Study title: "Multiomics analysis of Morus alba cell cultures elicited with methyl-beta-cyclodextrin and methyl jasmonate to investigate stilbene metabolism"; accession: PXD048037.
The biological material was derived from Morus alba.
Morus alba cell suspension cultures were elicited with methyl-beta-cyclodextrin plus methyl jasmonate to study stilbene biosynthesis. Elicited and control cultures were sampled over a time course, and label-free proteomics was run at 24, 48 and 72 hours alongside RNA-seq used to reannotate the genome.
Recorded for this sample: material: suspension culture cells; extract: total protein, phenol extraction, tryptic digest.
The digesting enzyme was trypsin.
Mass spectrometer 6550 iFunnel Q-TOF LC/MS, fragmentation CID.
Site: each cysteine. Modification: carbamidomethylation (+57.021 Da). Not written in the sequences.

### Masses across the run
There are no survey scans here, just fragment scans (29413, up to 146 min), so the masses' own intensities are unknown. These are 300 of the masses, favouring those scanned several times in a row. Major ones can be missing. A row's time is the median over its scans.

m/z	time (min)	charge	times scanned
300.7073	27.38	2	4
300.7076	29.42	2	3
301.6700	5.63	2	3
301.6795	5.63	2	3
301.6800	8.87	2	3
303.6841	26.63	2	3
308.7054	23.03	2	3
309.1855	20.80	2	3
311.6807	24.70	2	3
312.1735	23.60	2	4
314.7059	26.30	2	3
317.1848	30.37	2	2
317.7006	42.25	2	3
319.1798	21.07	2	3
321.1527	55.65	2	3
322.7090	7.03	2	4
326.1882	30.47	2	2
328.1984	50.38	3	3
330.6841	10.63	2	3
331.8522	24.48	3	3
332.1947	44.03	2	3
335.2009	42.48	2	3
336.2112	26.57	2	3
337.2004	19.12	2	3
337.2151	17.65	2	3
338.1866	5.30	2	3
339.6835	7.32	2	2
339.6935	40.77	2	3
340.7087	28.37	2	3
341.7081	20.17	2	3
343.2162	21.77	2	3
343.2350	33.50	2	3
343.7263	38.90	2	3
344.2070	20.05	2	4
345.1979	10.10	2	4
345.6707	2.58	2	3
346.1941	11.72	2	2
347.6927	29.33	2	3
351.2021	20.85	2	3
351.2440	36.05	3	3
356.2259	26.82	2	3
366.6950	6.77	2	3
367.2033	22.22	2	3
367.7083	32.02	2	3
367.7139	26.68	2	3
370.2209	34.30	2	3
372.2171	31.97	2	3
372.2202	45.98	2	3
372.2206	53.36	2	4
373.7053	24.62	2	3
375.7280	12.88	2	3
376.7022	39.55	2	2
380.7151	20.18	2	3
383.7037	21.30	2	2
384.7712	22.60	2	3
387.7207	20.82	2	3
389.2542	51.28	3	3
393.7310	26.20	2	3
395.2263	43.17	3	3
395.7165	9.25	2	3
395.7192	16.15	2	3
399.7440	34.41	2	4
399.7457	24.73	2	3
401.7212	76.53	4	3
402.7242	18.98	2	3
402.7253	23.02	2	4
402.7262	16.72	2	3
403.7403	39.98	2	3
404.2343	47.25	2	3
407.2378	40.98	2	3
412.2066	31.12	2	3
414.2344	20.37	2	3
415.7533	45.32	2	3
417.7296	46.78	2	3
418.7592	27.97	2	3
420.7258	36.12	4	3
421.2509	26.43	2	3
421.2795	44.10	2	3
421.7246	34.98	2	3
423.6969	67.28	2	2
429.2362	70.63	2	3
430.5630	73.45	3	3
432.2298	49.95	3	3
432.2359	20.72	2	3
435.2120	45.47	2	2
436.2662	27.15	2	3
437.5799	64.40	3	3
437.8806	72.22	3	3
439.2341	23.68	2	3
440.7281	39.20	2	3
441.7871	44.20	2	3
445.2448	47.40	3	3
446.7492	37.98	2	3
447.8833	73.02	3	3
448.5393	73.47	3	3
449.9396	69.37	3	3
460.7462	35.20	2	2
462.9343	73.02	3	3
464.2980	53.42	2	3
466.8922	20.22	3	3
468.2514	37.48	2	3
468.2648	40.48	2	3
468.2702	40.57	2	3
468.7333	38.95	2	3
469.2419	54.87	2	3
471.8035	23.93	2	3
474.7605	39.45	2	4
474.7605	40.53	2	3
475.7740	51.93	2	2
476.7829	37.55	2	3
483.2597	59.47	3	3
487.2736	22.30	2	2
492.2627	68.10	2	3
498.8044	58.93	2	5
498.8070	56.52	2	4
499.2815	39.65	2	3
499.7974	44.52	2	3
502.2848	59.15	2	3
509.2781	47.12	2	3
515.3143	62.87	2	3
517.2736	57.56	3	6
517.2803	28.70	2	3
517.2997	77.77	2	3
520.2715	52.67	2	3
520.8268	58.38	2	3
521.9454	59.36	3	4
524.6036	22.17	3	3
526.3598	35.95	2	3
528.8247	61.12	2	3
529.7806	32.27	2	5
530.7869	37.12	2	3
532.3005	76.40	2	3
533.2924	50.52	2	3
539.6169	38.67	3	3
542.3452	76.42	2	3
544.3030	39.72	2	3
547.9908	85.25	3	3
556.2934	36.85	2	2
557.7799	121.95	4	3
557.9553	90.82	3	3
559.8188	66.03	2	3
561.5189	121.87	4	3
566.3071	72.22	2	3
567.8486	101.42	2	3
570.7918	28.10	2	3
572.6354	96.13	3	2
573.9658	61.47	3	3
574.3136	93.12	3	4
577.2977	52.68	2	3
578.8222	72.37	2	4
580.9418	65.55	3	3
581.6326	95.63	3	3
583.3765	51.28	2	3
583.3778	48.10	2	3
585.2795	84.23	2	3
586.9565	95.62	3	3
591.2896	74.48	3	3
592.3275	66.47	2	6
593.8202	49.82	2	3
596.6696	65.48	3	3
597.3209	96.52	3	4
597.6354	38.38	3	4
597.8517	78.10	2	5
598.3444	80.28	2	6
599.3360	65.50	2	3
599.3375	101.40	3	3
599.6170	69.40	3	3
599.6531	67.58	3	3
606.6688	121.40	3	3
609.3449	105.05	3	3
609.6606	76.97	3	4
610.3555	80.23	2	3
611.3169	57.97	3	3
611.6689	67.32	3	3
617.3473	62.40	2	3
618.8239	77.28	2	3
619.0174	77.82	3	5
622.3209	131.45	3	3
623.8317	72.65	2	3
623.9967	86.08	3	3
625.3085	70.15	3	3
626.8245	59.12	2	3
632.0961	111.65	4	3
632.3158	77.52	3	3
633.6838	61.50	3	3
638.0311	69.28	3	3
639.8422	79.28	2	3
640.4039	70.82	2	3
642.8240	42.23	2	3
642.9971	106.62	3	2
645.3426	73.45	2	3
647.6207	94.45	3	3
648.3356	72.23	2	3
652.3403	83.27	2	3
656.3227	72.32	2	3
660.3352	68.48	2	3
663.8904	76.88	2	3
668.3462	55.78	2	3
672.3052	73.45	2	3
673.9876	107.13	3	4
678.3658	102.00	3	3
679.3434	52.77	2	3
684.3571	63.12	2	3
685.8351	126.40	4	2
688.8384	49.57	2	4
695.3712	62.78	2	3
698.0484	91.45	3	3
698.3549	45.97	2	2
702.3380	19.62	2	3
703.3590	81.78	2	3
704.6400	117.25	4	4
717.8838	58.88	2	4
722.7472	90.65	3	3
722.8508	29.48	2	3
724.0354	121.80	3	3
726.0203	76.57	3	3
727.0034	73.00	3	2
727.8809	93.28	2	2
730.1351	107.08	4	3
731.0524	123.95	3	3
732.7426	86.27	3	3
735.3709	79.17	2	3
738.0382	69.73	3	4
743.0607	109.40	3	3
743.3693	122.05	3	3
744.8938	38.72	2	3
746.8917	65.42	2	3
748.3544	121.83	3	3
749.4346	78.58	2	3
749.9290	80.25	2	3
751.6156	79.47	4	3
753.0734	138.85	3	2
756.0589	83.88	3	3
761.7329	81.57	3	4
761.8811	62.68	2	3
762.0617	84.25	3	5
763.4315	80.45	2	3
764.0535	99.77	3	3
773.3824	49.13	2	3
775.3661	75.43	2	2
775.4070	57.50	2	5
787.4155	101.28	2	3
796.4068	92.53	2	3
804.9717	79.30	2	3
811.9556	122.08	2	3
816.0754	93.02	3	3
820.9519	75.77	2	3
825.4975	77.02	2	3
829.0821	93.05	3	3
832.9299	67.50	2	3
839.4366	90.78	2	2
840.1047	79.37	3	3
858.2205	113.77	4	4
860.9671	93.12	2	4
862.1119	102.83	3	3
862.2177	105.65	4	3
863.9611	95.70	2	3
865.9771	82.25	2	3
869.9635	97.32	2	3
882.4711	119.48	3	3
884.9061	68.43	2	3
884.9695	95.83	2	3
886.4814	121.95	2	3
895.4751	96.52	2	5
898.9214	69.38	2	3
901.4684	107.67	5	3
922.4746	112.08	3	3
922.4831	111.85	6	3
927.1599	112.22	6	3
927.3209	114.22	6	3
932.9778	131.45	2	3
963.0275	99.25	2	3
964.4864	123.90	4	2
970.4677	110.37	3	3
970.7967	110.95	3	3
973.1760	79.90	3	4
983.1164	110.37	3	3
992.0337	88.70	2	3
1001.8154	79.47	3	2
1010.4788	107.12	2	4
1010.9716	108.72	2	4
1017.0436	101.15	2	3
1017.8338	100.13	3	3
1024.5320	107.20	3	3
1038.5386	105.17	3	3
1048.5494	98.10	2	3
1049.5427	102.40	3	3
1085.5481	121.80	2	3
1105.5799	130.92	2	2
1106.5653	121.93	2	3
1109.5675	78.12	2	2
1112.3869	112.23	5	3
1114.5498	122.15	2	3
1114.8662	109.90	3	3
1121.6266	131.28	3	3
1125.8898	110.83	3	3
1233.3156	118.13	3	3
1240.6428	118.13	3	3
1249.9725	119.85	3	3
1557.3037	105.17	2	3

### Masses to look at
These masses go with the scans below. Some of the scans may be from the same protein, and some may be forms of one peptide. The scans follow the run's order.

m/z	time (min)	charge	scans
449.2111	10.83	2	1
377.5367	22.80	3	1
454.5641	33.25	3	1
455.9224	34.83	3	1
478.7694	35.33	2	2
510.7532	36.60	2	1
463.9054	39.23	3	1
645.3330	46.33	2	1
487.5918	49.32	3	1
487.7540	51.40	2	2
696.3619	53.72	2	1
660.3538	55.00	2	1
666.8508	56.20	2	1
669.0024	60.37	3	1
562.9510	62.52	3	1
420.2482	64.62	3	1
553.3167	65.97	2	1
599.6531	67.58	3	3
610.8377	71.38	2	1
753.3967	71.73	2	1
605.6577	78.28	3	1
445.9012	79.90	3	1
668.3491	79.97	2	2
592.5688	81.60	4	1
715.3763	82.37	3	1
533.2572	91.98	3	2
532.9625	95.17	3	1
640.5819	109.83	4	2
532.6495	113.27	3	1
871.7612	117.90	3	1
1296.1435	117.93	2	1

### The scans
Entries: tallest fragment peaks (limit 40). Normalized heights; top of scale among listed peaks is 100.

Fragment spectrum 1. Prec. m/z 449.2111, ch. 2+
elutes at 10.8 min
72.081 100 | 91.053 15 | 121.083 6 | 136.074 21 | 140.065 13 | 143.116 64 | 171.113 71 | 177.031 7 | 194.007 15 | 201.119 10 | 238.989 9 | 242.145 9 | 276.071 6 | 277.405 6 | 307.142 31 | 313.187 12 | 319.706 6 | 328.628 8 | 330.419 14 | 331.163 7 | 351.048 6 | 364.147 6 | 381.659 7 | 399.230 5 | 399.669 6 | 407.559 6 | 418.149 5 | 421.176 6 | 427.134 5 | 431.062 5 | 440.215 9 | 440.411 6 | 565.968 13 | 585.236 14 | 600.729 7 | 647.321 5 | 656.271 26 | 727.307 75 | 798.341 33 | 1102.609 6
ID: VAAAYDCK
Estimated probability: 99%
From: ERBB-3 BINDING PROTEIN 1 (L484_012024, W9R290, Morus notabilis)
Interpreted peaks:
72.081,imm V
136.074,imm Y
143.116,a2+
171.113,b2+
307.142,y2+
313.187,b4+
399.669,y7++
585.236,y4+
656.271,y5+
727.307,y6+
798.341,y7+

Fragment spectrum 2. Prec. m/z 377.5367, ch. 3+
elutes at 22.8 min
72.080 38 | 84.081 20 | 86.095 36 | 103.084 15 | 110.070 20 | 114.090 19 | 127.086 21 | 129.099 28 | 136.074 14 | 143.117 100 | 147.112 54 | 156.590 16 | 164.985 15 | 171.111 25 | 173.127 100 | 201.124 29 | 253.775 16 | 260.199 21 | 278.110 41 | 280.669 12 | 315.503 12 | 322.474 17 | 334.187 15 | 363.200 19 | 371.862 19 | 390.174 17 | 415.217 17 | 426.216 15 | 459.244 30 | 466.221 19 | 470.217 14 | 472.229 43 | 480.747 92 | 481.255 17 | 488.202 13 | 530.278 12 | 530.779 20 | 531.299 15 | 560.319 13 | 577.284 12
ID: AVDK(carb)NYHLK
Estimated probability: 85%
From: ERBB-3 BINDING PROTEIN 1 (L484_012024, W9R290, Morus notabilis)
Interpreted peaks:
72.080,imm V
84.081,imm K-NH3
86.095,imm L/I
110.070,imm H
136.074,imm Y
143.117,a2+
147.112,y1+
171.111,b2+
260.199,y2+
278.110,internal-NY
371.862,precursor-NH3+++
472.229,y7-NH3++
480.747,y7++
530.278,y8++
560.319,y4+

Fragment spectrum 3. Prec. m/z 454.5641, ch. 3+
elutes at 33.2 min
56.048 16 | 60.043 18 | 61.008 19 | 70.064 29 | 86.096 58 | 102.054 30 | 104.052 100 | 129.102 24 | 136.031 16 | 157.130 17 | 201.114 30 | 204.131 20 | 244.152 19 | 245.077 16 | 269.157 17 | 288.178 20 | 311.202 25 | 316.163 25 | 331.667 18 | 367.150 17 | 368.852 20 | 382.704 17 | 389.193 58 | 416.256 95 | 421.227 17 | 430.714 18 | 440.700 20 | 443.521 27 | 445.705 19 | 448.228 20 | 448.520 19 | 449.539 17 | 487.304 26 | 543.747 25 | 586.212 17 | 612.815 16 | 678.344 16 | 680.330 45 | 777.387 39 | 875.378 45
ID: LKEMEDEAGALR
Estimated probability: 80%
From: Polyadenylate-binding protein 2 (L484_017089, W9S1J9, Morus notabilis), if the peptide is right
Interpreted peaks:
86.096,imm L/I
104.052,imm M
244.152,y5++
316.163,b5++
416.256,y4+
430.714,y8++
487.304,y5+
875.378,b7+

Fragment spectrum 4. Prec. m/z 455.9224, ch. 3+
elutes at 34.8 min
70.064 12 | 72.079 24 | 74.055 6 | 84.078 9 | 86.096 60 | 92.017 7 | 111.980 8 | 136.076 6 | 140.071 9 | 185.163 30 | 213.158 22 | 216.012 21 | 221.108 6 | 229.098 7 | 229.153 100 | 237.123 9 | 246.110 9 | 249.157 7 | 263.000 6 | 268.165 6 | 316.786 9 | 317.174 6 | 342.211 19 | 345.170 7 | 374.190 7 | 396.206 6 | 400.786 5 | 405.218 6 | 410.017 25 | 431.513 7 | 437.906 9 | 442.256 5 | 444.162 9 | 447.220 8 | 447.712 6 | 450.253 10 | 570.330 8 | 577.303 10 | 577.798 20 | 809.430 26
ID: LVTSGVPATVEHR
Estimated probability: 60%
From: Vacuolar protein sorting-associated protein 28 homolog (L484_006387, W9QRP9, Morus notabilis), if the peptide is right
Interpreted peaks:
70.064,imm P
72.079,imm V
86.096,imm L/I
185.163,a2+
213.158,b2+
246.110,internal-TSG
268.165,internal-VPA
396.206,y7-H2O++
405.218,y7++
450.253,precursor-NH3+++
577.303,y11++
809.430,y7+

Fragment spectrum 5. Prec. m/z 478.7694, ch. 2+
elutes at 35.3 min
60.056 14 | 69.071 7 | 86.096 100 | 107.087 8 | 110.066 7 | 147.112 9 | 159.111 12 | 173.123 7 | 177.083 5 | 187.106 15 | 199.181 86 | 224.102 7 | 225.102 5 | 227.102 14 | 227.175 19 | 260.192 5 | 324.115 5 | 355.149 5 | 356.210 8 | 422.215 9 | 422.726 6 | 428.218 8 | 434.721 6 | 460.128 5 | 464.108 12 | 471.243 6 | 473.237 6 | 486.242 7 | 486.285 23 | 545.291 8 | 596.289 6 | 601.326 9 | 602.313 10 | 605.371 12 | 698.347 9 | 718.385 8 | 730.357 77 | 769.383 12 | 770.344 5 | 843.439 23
ID: IIEDPEIK
Estimated probability: 99%
From: ERBB-3 BINDING PROTEIN 1 (L484_012024, W9R290, Morus notabilis)
Interpreted peaks:
86.096,imm L/I
147.112,y1+
199.181,a2+
227.102,internal-PE
227.175,b2+
260.192,y2+
356.210,b3+
471.243,b4+
486.285,y4+
601.326,y5+
730.357,y6+
843.439,y7+

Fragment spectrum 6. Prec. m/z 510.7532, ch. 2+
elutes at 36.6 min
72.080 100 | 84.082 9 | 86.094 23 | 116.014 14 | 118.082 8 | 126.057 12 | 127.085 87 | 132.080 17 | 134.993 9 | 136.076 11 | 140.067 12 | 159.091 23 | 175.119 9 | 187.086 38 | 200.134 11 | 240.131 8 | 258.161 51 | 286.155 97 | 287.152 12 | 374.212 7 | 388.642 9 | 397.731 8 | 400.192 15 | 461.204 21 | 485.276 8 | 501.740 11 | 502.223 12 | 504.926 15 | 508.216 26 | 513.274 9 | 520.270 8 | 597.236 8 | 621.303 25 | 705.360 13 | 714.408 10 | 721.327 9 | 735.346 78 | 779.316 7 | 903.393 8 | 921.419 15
ID: VWNLSNCK
Estimated probability: 90%
From: RACK1-like protein (A0A192GQJ1, Morus notabilis)
Interpreted peaks:
72.080,imm V
84.082,imm K-NH3
86.094,imm L/I
159.091,imm W
258.161,a2+
286.155,b2+
400.192,b3+
501.740,precursor-H2O++
508.216,y4+
513.274,b4+
621.303,y5+
735.346,y6+
921.419,y7+

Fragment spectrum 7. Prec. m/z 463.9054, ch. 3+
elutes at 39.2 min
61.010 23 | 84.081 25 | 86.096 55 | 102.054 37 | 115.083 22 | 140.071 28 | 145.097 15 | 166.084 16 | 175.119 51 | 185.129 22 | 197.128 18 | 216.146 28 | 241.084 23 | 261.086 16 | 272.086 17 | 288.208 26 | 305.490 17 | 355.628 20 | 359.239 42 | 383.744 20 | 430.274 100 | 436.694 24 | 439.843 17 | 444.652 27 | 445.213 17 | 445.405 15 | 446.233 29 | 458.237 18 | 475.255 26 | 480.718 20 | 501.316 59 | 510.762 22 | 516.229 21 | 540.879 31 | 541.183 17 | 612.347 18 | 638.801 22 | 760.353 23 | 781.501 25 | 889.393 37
ID: LKEMED(me)EAAALR
Estimated probability: 35%
Close rivals: LKE(me)MEDEAAALR - 20%; LKEME(me)DEAAALR - 20%; LK(me)EMEDEAAALR - 10%
Localization is not certain.
From: a variant or close relative of Polyadenylate-binding protein 2 (L484_017089, W9S1J9, Morus notabilis)
Interpreted peaks (top candidate):
84.081,imm K-NH3
86.096,imm L/I
102.054,imm E
175.119,y1+
185.129,internal-AL
288.208,y2+
359.239,y3+
430.274,y4+
436.694,b7-NH3++
458.237,precursor-NH3+++
480.718,b8++
501.316,y5+
516.229,b9++
612.347,y6-H2O+
638.801,y11++
760.353,b6+
889.393,b7+

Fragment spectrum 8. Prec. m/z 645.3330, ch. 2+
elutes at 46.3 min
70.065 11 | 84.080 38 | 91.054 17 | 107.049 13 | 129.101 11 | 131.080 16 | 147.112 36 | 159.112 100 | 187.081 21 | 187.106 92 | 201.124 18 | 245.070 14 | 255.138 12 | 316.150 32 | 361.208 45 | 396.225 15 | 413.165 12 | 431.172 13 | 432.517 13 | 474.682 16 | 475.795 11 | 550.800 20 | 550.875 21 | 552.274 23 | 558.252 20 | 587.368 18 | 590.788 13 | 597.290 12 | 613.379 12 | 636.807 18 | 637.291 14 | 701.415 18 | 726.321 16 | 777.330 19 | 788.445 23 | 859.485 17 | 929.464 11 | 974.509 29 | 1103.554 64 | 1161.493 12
ID: SVEDASNLIVDK
Estimated probability: 99%
From: Protein disulfide-isomerase (L484_013361, W9R743, Morus notabilis)
Interpreted peaks:
84.080,imm K-NH3
129.101,y1-H2O+
147.112,y1+
159.112,a2+
187.106,b2+
316.150,b3+
361.208,y3+
413.165,b4-H2O+
431.172,b4+
552.274,y10++
587.368,y5+
636.807,precursor-NH3++
701.415,y6+
788.445,y7+
859.485,y8+
929.464,b9+
974.509,y9+
1103.554,y10+

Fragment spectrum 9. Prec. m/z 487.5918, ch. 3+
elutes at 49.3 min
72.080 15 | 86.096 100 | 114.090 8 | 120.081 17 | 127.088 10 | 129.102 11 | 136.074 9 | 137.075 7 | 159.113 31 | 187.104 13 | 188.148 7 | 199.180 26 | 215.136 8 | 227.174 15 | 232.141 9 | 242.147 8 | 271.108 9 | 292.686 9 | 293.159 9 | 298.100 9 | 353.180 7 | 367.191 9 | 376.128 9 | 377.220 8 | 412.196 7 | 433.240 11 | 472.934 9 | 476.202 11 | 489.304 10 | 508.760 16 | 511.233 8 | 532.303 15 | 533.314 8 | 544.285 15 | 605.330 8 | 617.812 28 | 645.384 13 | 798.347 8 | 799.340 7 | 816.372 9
ID: SVEDASNLIVDK(carb)K
Estimated probability: 30%
Close rivals: SVEDASNLIVDKK(carb) - 5%
Localization is not certain.
From: Protein disulfide-isomerase (L484_013361, W9R743, Morus notabilis), if the peptide is right
Interpreted peaks (top candidate):
72.080,imm V
86.096,imm L/I
129.102,y1-H2O+
159.113,a2+
187.104,b2+
199.180,internal-LI-CO
227.174,internal-LI
433.240,y3+
532.303,y4+
645.384,y5+
798.347,b8-H2O+
799.340,b8-NH3+
816.372,b8+

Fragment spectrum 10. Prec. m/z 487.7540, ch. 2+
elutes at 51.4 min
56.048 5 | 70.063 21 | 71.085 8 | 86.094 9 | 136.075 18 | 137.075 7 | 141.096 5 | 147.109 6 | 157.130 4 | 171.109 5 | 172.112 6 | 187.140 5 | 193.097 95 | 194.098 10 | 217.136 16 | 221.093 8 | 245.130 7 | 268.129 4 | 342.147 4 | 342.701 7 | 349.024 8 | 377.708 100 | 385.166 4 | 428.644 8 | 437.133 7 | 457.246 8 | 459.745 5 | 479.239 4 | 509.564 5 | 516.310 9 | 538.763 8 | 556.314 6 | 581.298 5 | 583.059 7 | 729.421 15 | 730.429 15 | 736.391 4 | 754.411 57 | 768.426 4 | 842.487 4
ID: GYPTVYFK
Estimated probability: 85%
From: Protein disulfide-isomerase (L484_013361, W9R743, Morus notabilis)
Interpreted peaks:
136.075,imm Y
193.097,a2+
221.093,b2+
377.708,y6++
457.246,y3+
479.239,precursor-NH3++
556.314,y4+
754.411,y6+

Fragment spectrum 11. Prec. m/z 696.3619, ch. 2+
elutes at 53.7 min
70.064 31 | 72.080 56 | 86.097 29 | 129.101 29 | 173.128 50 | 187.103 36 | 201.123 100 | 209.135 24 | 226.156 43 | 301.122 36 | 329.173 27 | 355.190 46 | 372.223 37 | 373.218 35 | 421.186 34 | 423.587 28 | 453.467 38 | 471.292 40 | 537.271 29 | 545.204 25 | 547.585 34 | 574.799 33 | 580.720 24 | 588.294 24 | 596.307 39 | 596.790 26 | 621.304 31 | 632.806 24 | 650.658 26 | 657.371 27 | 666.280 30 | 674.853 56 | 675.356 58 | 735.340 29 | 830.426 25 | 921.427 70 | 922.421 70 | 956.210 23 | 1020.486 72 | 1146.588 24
Compared with scan 6, this peptide measures about 371.22 Da heavier. Shared peaks include scan 6's y5+, y6+ and y7+. Shifted by that mass: that scan's b2+ to 657.371 (b5+ here).
ID: TVK(carb)VWNLSNCK
Estimated probability: 85%
From: RACK1-like protein (A0A192GQJ1, Morus notabilis)
Interpreted peaks:
72.080,imm V
86.097,imm L/I
129.101,y1-H2O+
173.128,a2+
201.123,b2+
372.223,b3+
421.186,y3+
471.292,b4+
596.307,y9++
621.304,y5+
657.371,b5+
735.340,y6+
921.427,y7+
1020.486,y8+

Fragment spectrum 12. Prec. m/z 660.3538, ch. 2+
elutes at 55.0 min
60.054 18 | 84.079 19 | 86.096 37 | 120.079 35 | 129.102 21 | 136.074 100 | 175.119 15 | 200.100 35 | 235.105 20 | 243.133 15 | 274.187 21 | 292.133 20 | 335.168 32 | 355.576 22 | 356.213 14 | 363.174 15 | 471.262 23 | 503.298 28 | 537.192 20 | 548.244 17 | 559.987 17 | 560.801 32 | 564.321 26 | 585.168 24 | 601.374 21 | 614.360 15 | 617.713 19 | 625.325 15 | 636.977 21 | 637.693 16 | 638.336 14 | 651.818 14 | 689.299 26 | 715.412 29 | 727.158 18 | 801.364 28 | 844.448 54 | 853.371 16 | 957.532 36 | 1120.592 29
ID: AGAYLENVEVVR
Estimated probability: 99%
From: Pectinesterase (L484_011120, W9QFI6, Morus notabilis)
Interpreted peaks:
86.096,imm L/I
136.074,imm Y
175.119,y1+
200.100,b3+
235.105,internal-AY
243.133,internal-LE
274.187,y2+
560.801,y9++
601.374,y5+
715.412,y6+
801.364,b8-NH3+
844.448,y7+
957.532,y8+
1120.592,y9+

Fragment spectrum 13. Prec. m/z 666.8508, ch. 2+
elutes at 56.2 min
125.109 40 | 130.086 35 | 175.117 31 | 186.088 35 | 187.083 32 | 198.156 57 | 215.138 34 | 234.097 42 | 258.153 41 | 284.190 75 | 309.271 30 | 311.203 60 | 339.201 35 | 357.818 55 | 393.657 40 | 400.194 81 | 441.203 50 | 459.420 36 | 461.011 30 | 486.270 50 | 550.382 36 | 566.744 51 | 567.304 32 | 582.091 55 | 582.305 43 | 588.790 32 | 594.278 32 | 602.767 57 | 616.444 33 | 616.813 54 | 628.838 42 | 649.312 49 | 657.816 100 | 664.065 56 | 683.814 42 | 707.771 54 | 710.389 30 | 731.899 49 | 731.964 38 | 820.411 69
ID: unassigned

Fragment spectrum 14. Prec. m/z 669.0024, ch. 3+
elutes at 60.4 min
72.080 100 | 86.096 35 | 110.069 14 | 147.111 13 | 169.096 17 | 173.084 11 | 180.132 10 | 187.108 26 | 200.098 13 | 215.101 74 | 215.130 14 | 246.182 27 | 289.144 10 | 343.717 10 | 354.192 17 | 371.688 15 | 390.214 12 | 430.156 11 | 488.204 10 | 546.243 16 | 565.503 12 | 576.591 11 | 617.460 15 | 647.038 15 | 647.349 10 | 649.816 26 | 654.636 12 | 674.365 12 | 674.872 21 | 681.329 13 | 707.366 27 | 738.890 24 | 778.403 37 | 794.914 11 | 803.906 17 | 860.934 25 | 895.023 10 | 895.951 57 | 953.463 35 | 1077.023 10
ID: VDANEEVNKDLAAQFDVK
Estimated probability: 90%
From: Protein disulfide-isomerase (L484_013361, W9R743, Morus notabilis)
Interpreted peaks:
72.080,imm V
86.096,imm L/I
147.111,y1+
187.108,a2+
215.101,b2+
246.182,y2+
354.192,y6++
430.156,internal-DANE
649.816,b12++
674.365,y12++
707.366,y6+
738.890,y13++
778.403,y7+
895.951,y16++
953.463,y17++

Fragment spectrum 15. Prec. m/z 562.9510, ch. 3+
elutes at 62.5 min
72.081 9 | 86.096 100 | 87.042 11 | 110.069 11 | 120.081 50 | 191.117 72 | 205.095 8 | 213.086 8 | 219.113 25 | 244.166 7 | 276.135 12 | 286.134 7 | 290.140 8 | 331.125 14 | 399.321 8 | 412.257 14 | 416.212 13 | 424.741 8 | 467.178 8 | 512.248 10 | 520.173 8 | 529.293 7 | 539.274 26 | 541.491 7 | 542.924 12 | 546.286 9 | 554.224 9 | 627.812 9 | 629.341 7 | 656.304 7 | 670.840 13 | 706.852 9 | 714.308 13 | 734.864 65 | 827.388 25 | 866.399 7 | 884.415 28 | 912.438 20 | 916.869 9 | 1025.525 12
ID: AFGASDIIAVDVHDEK
Estimated probability: 90%
From: Succinate-semialdehyde dehydrogenase (Acetylating) (L484_013106, W9RCD5, Morus notabilis)
Interpreted peaks:
72.081,imm V
86.096,imm L/I
110.069,imm H
120.081,imm F
191.117,a2+
219.113,b2+
276.135,b3+
331.125,internal-GASD
539.274,y15+++
670.840,y12++
734.864,y14++
912.438,y8+
1025.525,y9+

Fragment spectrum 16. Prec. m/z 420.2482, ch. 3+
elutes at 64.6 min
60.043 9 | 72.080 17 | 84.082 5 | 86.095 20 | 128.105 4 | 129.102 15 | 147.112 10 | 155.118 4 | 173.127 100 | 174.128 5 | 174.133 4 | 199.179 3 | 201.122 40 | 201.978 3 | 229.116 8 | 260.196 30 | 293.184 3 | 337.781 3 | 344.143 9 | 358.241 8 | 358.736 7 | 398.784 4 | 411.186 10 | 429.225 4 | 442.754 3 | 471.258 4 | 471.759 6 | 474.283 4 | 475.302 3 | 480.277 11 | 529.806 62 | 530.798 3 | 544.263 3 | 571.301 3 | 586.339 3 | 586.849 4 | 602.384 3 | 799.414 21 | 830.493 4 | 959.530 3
ID: SIVEDLKVDLK
Estimated probability: 99%
From: RACK1-like protein (A0A192GQJ1, Morus notabilis)
Interpreted peaks:
72.080,imm V
86.095,imm L/I
129.102,y1-H2O+
147.112,y1+
173.127,a2+
174.133,a2+ isotope
201.122,b2+
229.116,internal-VE
260.196,y2+
293.184,y5-NH3++
344.143,internal-VED
358.241,y6++
429.225,b4+
442.754,b8++
471.258,y8-H2O++
471.759,y8-NH3++
474.283,y4+
480.277,y8++
529.806,y9++
544.263,b5+
586.339,y10++
602.384,y5+
830.493,y7+
959.530,y8+

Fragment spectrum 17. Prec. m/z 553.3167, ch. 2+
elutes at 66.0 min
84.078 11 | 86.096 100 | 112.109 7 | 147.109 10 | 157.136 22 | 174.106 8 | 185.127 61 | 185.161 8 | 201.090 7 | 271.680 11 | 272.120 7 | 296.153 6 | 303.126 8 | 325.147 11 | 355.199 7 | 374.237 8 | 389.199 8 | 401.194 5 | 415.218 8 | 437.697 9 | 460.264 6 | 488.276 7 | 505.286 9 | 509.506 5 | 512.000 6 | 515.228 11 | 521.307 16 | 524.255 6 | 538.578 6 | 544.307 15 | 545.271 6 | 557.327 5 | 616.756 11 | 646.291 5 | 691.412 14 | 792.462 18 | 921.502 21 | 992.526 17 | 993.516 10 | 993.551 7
ID: LAETGIFNLK
Estimated probability: 99%
From: Succinate-semialdehyde dehydrogenase (Acetylating) (L484_013106, W9RCD5, Morus notabilis)
Interpreted peaks:
86.096,imm L/I
157.136,a2+
185.127,b2+
374.237,y3+
415.218,b4+
521.307,y4+
544.307,precursor-H2O++
691.412,y6+
792.462,y7+
921.502,y8+
992.526,y9+

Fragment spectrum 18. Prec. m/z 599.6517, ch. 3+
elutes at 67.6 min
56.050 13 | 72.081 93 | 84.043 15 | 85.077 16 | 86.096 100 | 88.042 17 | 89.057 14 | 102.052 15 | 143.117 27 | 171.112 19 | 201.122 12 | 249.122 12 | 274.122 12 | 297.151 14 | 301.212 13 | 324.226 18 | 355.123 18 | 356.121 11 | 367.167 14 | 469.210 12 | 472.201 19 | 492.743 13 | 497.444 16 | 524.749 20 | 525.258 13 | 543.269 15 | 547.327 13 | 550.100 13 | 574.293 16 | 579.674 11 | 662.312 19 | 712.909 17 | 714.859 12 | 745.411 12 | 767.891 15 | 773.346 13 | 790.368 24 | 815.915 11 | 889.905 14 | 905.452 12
ID: EDQVPLIVIQTNDGQK
Estimated probability: 90%
From: Protein disulfide-isomerase (L484_013361, W9R743, Morus notabilis)
Interpreted peaks:
72.081,imm V
84.043,imm E-H2O
86.096,imm L/I
324.226,internal-PLI
355.123,b3-H2O+
472.201,b4+
662.312,y6+
712.909,y13++
773.346,y7-NH3+
790.368,y7+

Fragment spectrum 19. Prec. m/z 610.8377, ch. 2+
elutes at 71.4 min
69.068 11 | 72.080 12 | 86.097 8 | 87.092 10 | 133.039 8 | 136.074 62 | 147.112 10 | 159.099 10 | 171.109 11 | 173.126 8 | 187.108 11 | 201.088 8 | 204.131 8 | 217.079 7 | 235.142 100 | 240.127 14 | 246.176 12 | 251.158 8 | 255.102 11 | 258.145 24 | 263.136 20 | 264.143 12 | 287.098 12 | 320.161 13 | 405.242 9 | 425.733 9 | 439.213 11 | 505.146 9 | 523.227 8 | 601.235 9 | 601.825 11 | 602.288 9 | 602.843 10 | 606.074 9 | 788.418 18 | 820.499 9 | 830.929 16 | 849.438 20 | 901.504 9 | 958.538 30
ID: YVGIEVWQVK
Estimated probability: 90%
From: Calreticulin (L484_016150, W9QBQ1, Morus notabilis)
Interpreted peaks:
72.080,imm V
86.097,imm L/I
136.074,imm Y
147.112,y1+
171.109,internal-GI
235.142,a2+
246.176,y2+
263.136,b2+
320.161,b3+
601.825,precursor-H2O++
788.418,y6+
901.504,y7+
958.538,y8+

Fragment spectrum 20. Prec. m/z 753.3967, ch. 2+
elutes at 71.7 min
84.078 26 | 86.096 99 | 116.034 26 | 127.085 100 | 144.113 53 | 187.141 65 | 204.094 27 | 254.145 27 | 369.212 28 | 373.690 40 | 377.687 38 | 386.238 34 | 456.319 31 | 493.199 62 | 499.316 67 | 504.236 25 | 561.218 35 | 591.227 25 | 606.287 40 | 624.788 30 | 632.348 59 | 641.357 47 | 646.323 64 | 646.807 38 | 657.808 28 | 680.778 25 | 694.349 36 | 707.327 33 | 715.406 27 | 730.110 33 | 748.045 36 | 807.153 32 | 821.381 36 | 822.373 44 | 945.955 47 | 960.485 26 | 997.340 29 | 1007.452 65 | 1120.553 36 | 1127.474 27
ID: TIK(carb)LWNTLGECK
Estimated probability: 90%
From: RACK1-like protein (A0A192GQJ1, Morus notabilis)
Interpreted peaks:
86.096,imm L/I
187.141,a2+
369.212,b3-NH3+
386.238,b3+
493.199,y4+
499.316,b4+
504.236,y8++
606.287,y5+
646.323,y10++
694.349,y11-NH3++
707.327,y6+
821.381,y7+
1007.452,y8+
1120.553,y9+

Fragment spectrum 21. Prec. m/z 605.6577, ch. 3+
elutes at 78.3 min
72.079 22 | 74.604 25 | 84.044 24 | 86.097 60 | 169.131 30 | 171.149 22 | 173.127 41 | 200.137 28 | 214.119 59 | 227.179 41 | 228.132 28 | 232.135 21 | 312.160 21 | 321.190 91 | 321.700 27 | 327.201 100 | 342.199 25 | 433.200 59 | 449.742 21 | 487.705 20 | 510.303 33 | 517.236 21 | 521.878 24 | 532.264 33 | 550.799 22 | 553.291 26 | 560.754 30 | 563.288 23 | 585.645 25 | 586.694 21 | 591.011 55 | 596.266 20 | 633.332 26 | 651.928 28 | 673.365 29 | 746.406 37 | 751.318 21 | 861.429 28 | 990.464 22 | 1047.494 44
ID: NLVTVVAAGEDLTVEER
Estimated probability: 99%
From: 14-3-3-like protein F (L484_017168, W9QVN7, Morus notabilis)
Interpreted peaks:
72.079,imm V
84.044,imm E-H2O
86.097,imm L/I
200.137,a2+
228.132,b2+
327.201,b3+
433.200,y3+
532.264,y4+
633.332,y5+
746.406,y6+
861.429,y7+
990.464,y8+
1047.494,y9+

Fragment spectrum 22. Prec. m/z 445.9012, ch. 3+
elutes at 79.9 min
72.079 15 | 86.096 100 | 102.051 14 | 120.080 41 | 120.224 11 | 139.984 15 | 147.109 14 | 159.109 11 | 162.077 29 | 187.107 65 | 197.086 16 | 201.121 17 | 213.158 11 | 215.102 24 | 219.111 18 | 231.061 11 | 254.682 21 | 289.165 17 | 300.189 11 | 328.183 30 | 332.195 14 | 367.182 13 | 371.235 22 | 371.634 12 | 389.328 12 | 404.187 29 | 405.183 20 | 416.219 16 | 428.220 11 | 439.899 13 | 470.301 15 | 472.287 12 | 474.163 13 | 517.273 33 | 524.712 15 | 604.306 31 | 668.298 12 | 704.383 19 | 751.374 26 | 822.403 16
ID: DVLSVAFSIDNR
Estimated probability: 99%
From: RACK1-like protein (A0A192GQJ1, Morus notabilis)
Interpreted peaks:
72.079,imm V
86.096,imm L/I
120.080,imm F
187.107,a2+
201.121,internal-LS
213.158,internal-VL
215.102,b2+
219.111,internal-AF
289.165,y2+
300.189,a3+
328.183,b3+
367.182,y6-H2O++
404.187,y3+
439.899,precursor-H2O+++
517.273,y4+
604.306,y5+
751.374,y6+
822.403,y7+

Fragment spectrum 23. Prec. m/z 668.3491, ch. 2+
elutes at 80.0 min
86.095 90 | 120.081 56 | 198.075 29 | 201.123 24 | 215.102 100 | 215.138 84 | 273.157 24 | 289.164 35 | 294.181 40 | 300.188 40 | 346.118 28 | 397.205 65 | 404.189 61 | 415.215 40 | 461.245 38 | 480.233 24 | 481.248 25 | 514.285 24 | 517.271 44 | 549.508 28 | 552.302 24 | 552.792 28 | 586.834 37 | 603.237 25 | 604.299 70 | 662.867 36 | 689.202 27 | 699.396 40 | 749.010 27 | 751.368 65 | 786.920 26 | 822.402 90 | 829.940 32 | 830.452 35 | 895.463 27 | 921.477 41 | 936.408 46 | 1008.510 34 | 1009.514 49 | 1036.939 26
The same neutral mass as scan 22, in a different charge state and at about the same time. Recurring here: scan 22's b2+, y2+, y3+, y4+, y5+, y6+ and y7+.
ID: DVLSVAFSIDNR
Estimated probability: 99%
From: RACK1-like protein (A0A192GQJ1, Morus notabilis)
Interpreted peaks:
86.095,imm L/I
120.081,imm F
201.123,internal-LS
215.102,b2+
289.164,y2+
300.188,a3+
397.205,b4-H2O+
404.189,y3+
415.215,b4+
461.245,y8++
514.285,b5+
517.271,y4+
552.302,y10-H2O++
552.792,y10-NH3++
604.299,y5+
751.368,y6+
822.402,y7+
921.477,y8+
1008.510,y9+

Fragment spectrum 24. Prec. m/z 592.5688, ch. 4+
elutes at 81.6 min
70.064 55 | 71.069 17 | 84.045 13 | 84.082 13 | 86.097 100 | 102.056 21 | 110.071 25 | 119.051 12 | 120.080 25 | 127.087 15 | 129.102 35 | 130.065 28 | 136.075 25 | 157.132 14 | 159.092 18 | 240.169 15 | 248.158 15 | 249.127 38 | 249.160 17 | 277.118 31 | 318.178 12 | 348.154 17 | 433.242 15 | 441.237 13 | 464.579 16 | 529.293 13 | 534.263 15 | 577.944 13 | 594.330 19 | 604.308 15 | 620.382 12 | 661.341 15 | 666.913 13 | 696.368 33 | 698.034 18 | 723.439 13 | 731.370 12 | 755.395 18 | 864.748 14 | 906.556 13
ID: unknown

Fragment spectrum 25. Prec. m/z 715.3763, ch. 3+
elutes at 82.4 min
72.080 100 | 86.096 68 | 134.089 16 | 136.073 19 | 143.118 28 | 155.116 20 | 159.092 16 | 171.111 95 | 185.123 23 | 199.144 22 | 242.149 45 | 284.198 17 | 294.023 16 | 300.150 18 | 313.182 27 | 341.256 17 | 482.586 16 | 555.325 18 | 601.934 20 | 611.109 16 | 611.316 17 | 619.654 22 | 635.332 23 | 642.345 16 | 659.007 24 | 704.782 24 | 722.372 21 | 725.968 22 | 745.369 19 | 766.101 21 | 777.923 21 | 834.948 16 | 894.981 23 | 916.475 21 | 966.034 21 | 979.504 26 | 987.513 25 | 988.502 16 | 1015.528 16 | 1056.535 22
ID: VAAAYDCKIVEGVLSHQLK(carb)
Estimated probability: 25%
From: ERBB-3 BINDING PROTEIN 1 (L484_012024, W9R290, Morus notabilis), if the peptide is right
Interpreted peaks:
72.080,imm V
86.096,imm L/I
143.118,a2+
171.111,b2+
242.149,b3+
313.182,b4+
341.256,internal-KIV
834.948,y14++
916.475,y15++
987.513,y17++

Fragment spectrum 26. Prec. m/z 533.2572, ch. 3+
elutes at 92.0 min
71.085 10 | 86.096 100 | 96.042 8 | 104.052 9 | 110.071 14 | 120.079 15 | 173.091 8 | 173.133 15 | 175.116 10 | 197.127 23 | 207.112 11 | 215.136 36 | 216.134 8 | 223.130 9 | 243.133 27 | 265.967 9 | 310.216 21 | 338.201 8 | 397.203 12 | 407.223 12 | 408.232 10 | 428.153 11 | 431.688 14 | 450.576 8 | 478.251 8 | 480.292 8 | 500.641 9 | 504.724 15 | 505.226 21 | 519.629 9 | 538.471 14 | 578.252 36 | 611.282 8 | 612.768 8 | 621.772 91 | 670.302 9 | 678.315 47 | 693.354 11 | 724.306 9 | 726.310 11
ID: ELLSFFHDMATMR
Estimated probability: 99%
From: Pyruvate dehydrogenase E1 component subunit alpha-1 (L484_000057, W9SMJ1, Morus notabilis)
Interpreted peaks:
86.096,imm L/I
104.052,imm M
110.071,imm H
120.079,imm F
173.091,internal-AT
175.116,y1+
215.136,a2+
243.133,b2+
338.201,b3-H2O+
478.251,y4+
504.724,y8++
578.252,y9++
612.768,y10-H2O++
621.772,y10++
678.315,y11++
724.306,y6+

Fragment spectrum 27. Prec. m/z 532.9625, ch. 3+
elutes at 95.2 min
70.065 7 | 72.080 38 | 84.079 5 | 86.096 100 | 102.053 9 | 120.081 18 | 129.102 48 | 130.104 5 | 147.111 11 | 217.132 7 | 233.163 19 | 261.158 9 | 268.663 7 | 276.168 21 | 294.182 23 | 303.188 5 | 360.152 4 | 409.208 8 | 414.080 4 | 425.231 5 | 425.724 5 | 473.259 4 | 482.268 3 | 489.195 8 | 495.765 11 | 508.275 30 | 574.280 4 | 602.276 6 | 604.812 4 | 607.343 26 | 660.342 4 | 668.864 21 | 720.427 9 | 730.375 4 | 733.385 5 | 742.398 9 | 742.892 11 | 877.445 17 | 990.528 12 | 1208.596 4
ID: LFKPFDELVVDFK
Estimated probability: 99%
From: Protein disulfide-isomerase (L484_013361, W9R743, Morus notabilis)
Interpreted peaks:
70.065,imm P
72.080,imm V
84.079,imm K-NH3
86.096,imm L/I
102.053,imm E
120.081,imm F
129.102,y1-H2O+
130.104,y1-H2O+ isotope
147.111,y1+
233.163,a2+
261.158,b2+
276.168,y2-H2O+
294.182,y2+
360.152,internal-PFD
409.208,y3+
489.195,internal-PFDE
495.765,b8++
508.275,y4+
602.276,internal-PFDEL
604.812,y10++
607.343,y5+
660.342,y11-NH3++
668.864,y11++
720.427,y6+
733.385,y12-H2O++
742.398,y12++
742.892,y12++ isotope
877.445,b7+
990.528,b8+
1208.596,y10+

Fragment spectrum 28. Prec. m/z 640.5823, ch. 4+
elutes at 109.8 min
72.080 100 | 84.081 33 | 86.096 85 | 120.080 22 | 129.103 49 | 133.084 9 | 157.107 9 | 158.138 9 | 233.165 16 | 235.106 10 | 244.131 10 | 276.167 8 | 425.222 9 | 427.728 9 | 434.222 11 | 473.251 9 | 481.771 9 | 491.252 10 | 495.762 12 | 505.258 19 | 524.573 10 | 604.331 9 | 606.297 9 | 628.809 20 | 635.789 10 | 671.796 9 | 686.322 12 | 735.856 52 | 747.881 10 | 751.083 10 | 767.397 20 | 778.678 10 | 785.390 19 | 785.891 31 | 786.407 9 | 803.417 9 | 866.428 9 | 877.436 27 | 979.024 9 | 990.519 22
Relative to scan 27, this peptide measures about 962.43 Da heavier. The peaks in common include that scan's b7+, b8+ and b8++.
ID: LFKPFDELVVDFKDFDVAASEK
Estimated probability: 90%
From: Protein disulfide-isomerase (L484_013361, W9R743, Morus notabilis)
Interpreted peaks:
72.080,imm V
84.081,imm K-NH3
86.096,imm L/I
120.080,imm F
129.103,y1-H2O+
233.165,a2+
244.131,y5-H2O++
434.222,y4+
495.762,b8++
505.258,y5+
604.331,y6+
628.809,y11++
686.322,y12++
735.856,y13++
785.390,y14++
785.891,y14++ isotope
866.428,y8+
877.436,b7+
990.519,b8+

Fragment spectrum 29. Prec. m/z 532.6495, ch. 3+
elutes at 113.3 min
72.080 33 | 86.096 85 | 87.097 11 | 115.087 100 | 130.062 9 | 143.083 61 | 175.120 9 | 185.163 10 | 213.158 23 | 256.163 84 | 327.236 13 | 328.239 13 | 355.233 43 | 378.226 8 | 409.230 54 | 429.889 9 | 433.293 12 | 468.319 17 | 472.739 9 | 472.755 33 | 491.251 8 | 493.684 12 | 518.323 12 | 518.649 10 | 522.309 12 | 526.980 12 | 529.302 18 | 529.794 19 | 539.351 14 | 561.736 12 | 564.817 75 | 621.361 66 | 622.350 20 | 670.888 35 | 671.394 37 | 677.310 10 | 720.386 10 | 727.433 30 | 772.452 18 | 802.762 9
ID: (carb)-VLVLALGDLHIPHR
Estimated probability: 90%
From: Vacuolar protein sorting-associated protein 29 (L484_006126, W9RTS2, Morus notabilis)
Interpreted peaks:
72.080,imm V
86.096,imm L/I
115.087,a1+
143.083,b1+
175.120,y1+
185.163,internal-LV-CO
213.158,internal-LV
256.163,b2+
327.236,a3+
355.233,b3+
378.226,y6-NH3++
409.230,y3+
468.319,b4+
472.755,y8++
522.309,y4+
526.980,precursor-NH3+++
529.302,y9++
539.351,b5+
564.817,y10++
621.361,y11++
670.888,y12++
671.394,y12++ isotope
727.433,y13++
772.452,y6+

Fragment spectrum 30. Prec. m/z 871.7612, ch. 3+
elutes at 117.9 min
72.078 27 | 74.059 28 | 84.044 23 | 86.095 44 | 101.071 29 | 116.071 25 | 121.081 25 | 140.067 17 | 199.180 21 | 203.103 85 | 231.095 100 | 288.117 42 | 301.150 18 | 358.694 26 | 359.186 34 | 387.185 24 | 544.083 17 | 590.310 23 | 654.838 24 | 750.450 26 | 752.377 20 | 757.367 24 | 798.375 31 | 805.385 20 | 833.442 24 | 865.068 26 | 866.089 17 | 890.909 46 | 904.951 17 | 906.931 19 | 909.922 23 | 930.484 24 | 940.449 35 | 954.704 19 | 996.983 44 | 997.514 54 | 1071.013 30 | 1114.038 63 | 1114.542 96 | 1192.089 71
ID: not identified

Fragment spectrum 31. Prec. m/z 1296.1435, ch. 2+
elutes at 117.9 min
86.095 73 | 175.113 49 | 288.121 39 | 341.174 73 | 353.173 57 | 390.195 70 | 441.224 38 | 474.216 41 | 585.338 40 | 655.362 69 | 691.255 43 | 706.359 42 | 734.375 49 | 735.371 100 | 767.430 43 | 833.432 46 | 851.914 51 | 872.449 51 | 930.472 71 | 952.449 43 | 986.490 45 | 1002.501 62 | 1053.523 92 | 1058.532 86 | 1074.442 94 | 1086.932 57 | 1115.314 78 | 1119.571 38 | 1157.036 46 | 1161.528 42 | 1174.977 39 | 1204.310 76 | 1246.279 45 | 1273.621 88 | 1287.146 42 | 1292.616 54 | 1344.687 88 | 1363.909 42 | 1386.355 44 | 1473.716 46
ID: TEGVSFLVGDLEASQGAFQYFGLR
Estimated probability: 90%
From: Protein disulfide-isomerase (L484_013361, W9R743, Morus notabilis)
Interpreted peaks:
86.095,imm L/I
288.121,b3+
474.216,b5+
655.362,y5+
734.375,b7+
833.432,b8+
872.449,b9-H2O+
930.472,y7+
1058.532,y9+
1273.621,y11+
1287.146,precursor-H2O++
1344.687,y12+
1473.716,y13+

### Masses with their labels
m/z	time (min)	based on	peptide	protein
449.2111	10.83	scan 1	VAAAYDCK	ERBB-3 BINDING PROTEIN 1 (W9R290)
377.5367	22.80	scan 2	AVDK(carb)NYHLK	ERBB-3 BINDING PROTEIN 1 (W9R290)
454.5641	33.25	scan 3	LKEMEDEAGALR (uncertain)	Polyadenylate-binding protein 2 (W9S1J9), if the peptide is right
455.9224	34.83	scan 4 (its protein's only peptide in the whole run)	LVTSGVPATVEHR (uncertain)	Vacuolar protein sorting-associated protein 28 homolog (W9QRP9), if the peptide is right (rests on one peptide)
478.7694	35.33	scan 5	IIEDPEIK	ERBB-3 BINDING PROTEIN 1 (W9R290)
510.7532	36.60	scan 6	VWNLSNCK	RACK1-like protein (A0A192GQJ1)
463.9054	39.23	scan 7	LKEMED(me)EAAALR (site uncertain)	a variant or close relative of Polyadenylate-binding protein 2 (W9S1J9)
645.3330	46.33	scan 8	SVEDASNLIVDK	Protein disulfide-isomerase (W9R743)
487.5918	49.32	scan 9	SVEDASNLIVDK(carb)K (only a guess)	Protein disulfide-isomerase (W9R743), if the peptide is right
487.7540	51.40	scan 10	GYPTVYFK	Protein disulfide-isomerase (W9R743)
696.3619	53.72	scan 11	TVK(carb)VWNLSNCK	RACK1-like protein (A0A192GQJ1)
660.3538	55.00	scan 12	AGAYLENVEVVR	Pectinesterase (W9QFI6)
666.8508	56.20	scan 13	unlabelled	-
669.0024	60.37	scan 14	VDANEEVNKDLAAQFDVK	Protein disulfide-isomerase (W9R743)
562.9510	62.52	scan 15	AFGASDIIAVDVHDEK	Succinate-semialdehyde dehydrogenase (Acetylating) (W9RCD5)
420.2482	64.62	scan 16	SIVEDLKVDLK	RACK1-like protein (A0A192GQJ1)
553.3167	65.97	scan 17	LAETGIFNLK	Succinate-semialdehyde dehydrogenase (Acetylating) (W9RCD5)
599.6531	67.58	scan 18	EDQVPLIVIQTNDGQK	Protein disulfide-isomerase (W9R743)
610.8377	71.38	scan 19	YVGIEVWQVK	Calreticulin (W9QBQ1)
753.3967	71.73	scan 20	TIK(carb)LWNTLGECK	RACK1-like protein (A0A192GQJ1)
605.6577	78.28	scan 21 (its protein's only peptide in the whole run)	NLVTVVAAGEDLTVEER	14-3-3-like protein F (W9QVN7) (rests on one peptide)
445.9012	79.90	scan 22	DVLSVAFSIDNR	RACK1-like protein (A0A192GQJ1)
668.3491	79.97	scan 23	DVLSVAFSIDNR	RACK1-like protein (A0A192GQJ1)
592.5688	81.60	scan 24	unlabelled	-
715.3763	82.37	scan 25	VAAAYDCKIVEGVLSHQLK(carb) (only a guess)	ERBB-3 BINDING PROTEIN 1 (W9R290), if the peptide is right
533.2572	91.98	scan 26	ELLSFFHDMATMR	Pyruvate dehydrogenase E1 component subunit alpha-1 (W9SMJ1)
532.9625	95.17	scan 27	LFKPFDELVVDFK	Protein disulfide-isomerase (W9R743)
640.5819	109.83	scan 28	LFKPFDELVVDFKDFDVAASEK	Protein disulfide-isomerase (W9R743)
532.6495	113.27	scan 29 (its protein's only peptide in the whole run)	(carb)-VLVLALGDLHIPHR	Vacuolar protein sorting-associated protein 29 (W9RTS2) (rests on one peptide)
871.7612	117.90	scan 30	unlabelled	-
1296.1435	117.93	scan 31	TEGVSFLVGDLEASQGAFQYFGLR	Protein disulfide-isomerase (W9R743)

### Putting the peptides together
- Scans 1, 2 and 5: 3 peptides of ERBB-3 BINDING PROTEIN 1 (L484_012024, W9R290, Morus notabilis). These scans cover residues 200-207, 276-284 and 371-378 of its 424 residues. Scan 25 may belong here too.
- Scans 6, 11, 16, 20, 22 and 23: 5 peptides of RACK1-like protein (A0A192GQJ1, Morus notabilis). These scans cover residues 108-119, 129-140, 177-187 and 269-279 of its 330 residues.
- Scans 8, 10, 14, 18, 27, 28 and 31: 7 peptides of Protein disulfide-isomerase (L484_013361, W9R743, Morus notabilis). These scans cover residues 87-104, 148-159, 214-235, 296-335 and 447-454 of its 502 residues. Scan 9 may belong here too.
- Scans 15 and 17: 2 peptides of Succinate-semialdehyde dehydrogenase (Acetylating) (L484_013106, W9RCD5, Morus notabilis). These scans cover residues 301-316 and 419-428 of its 461 residues.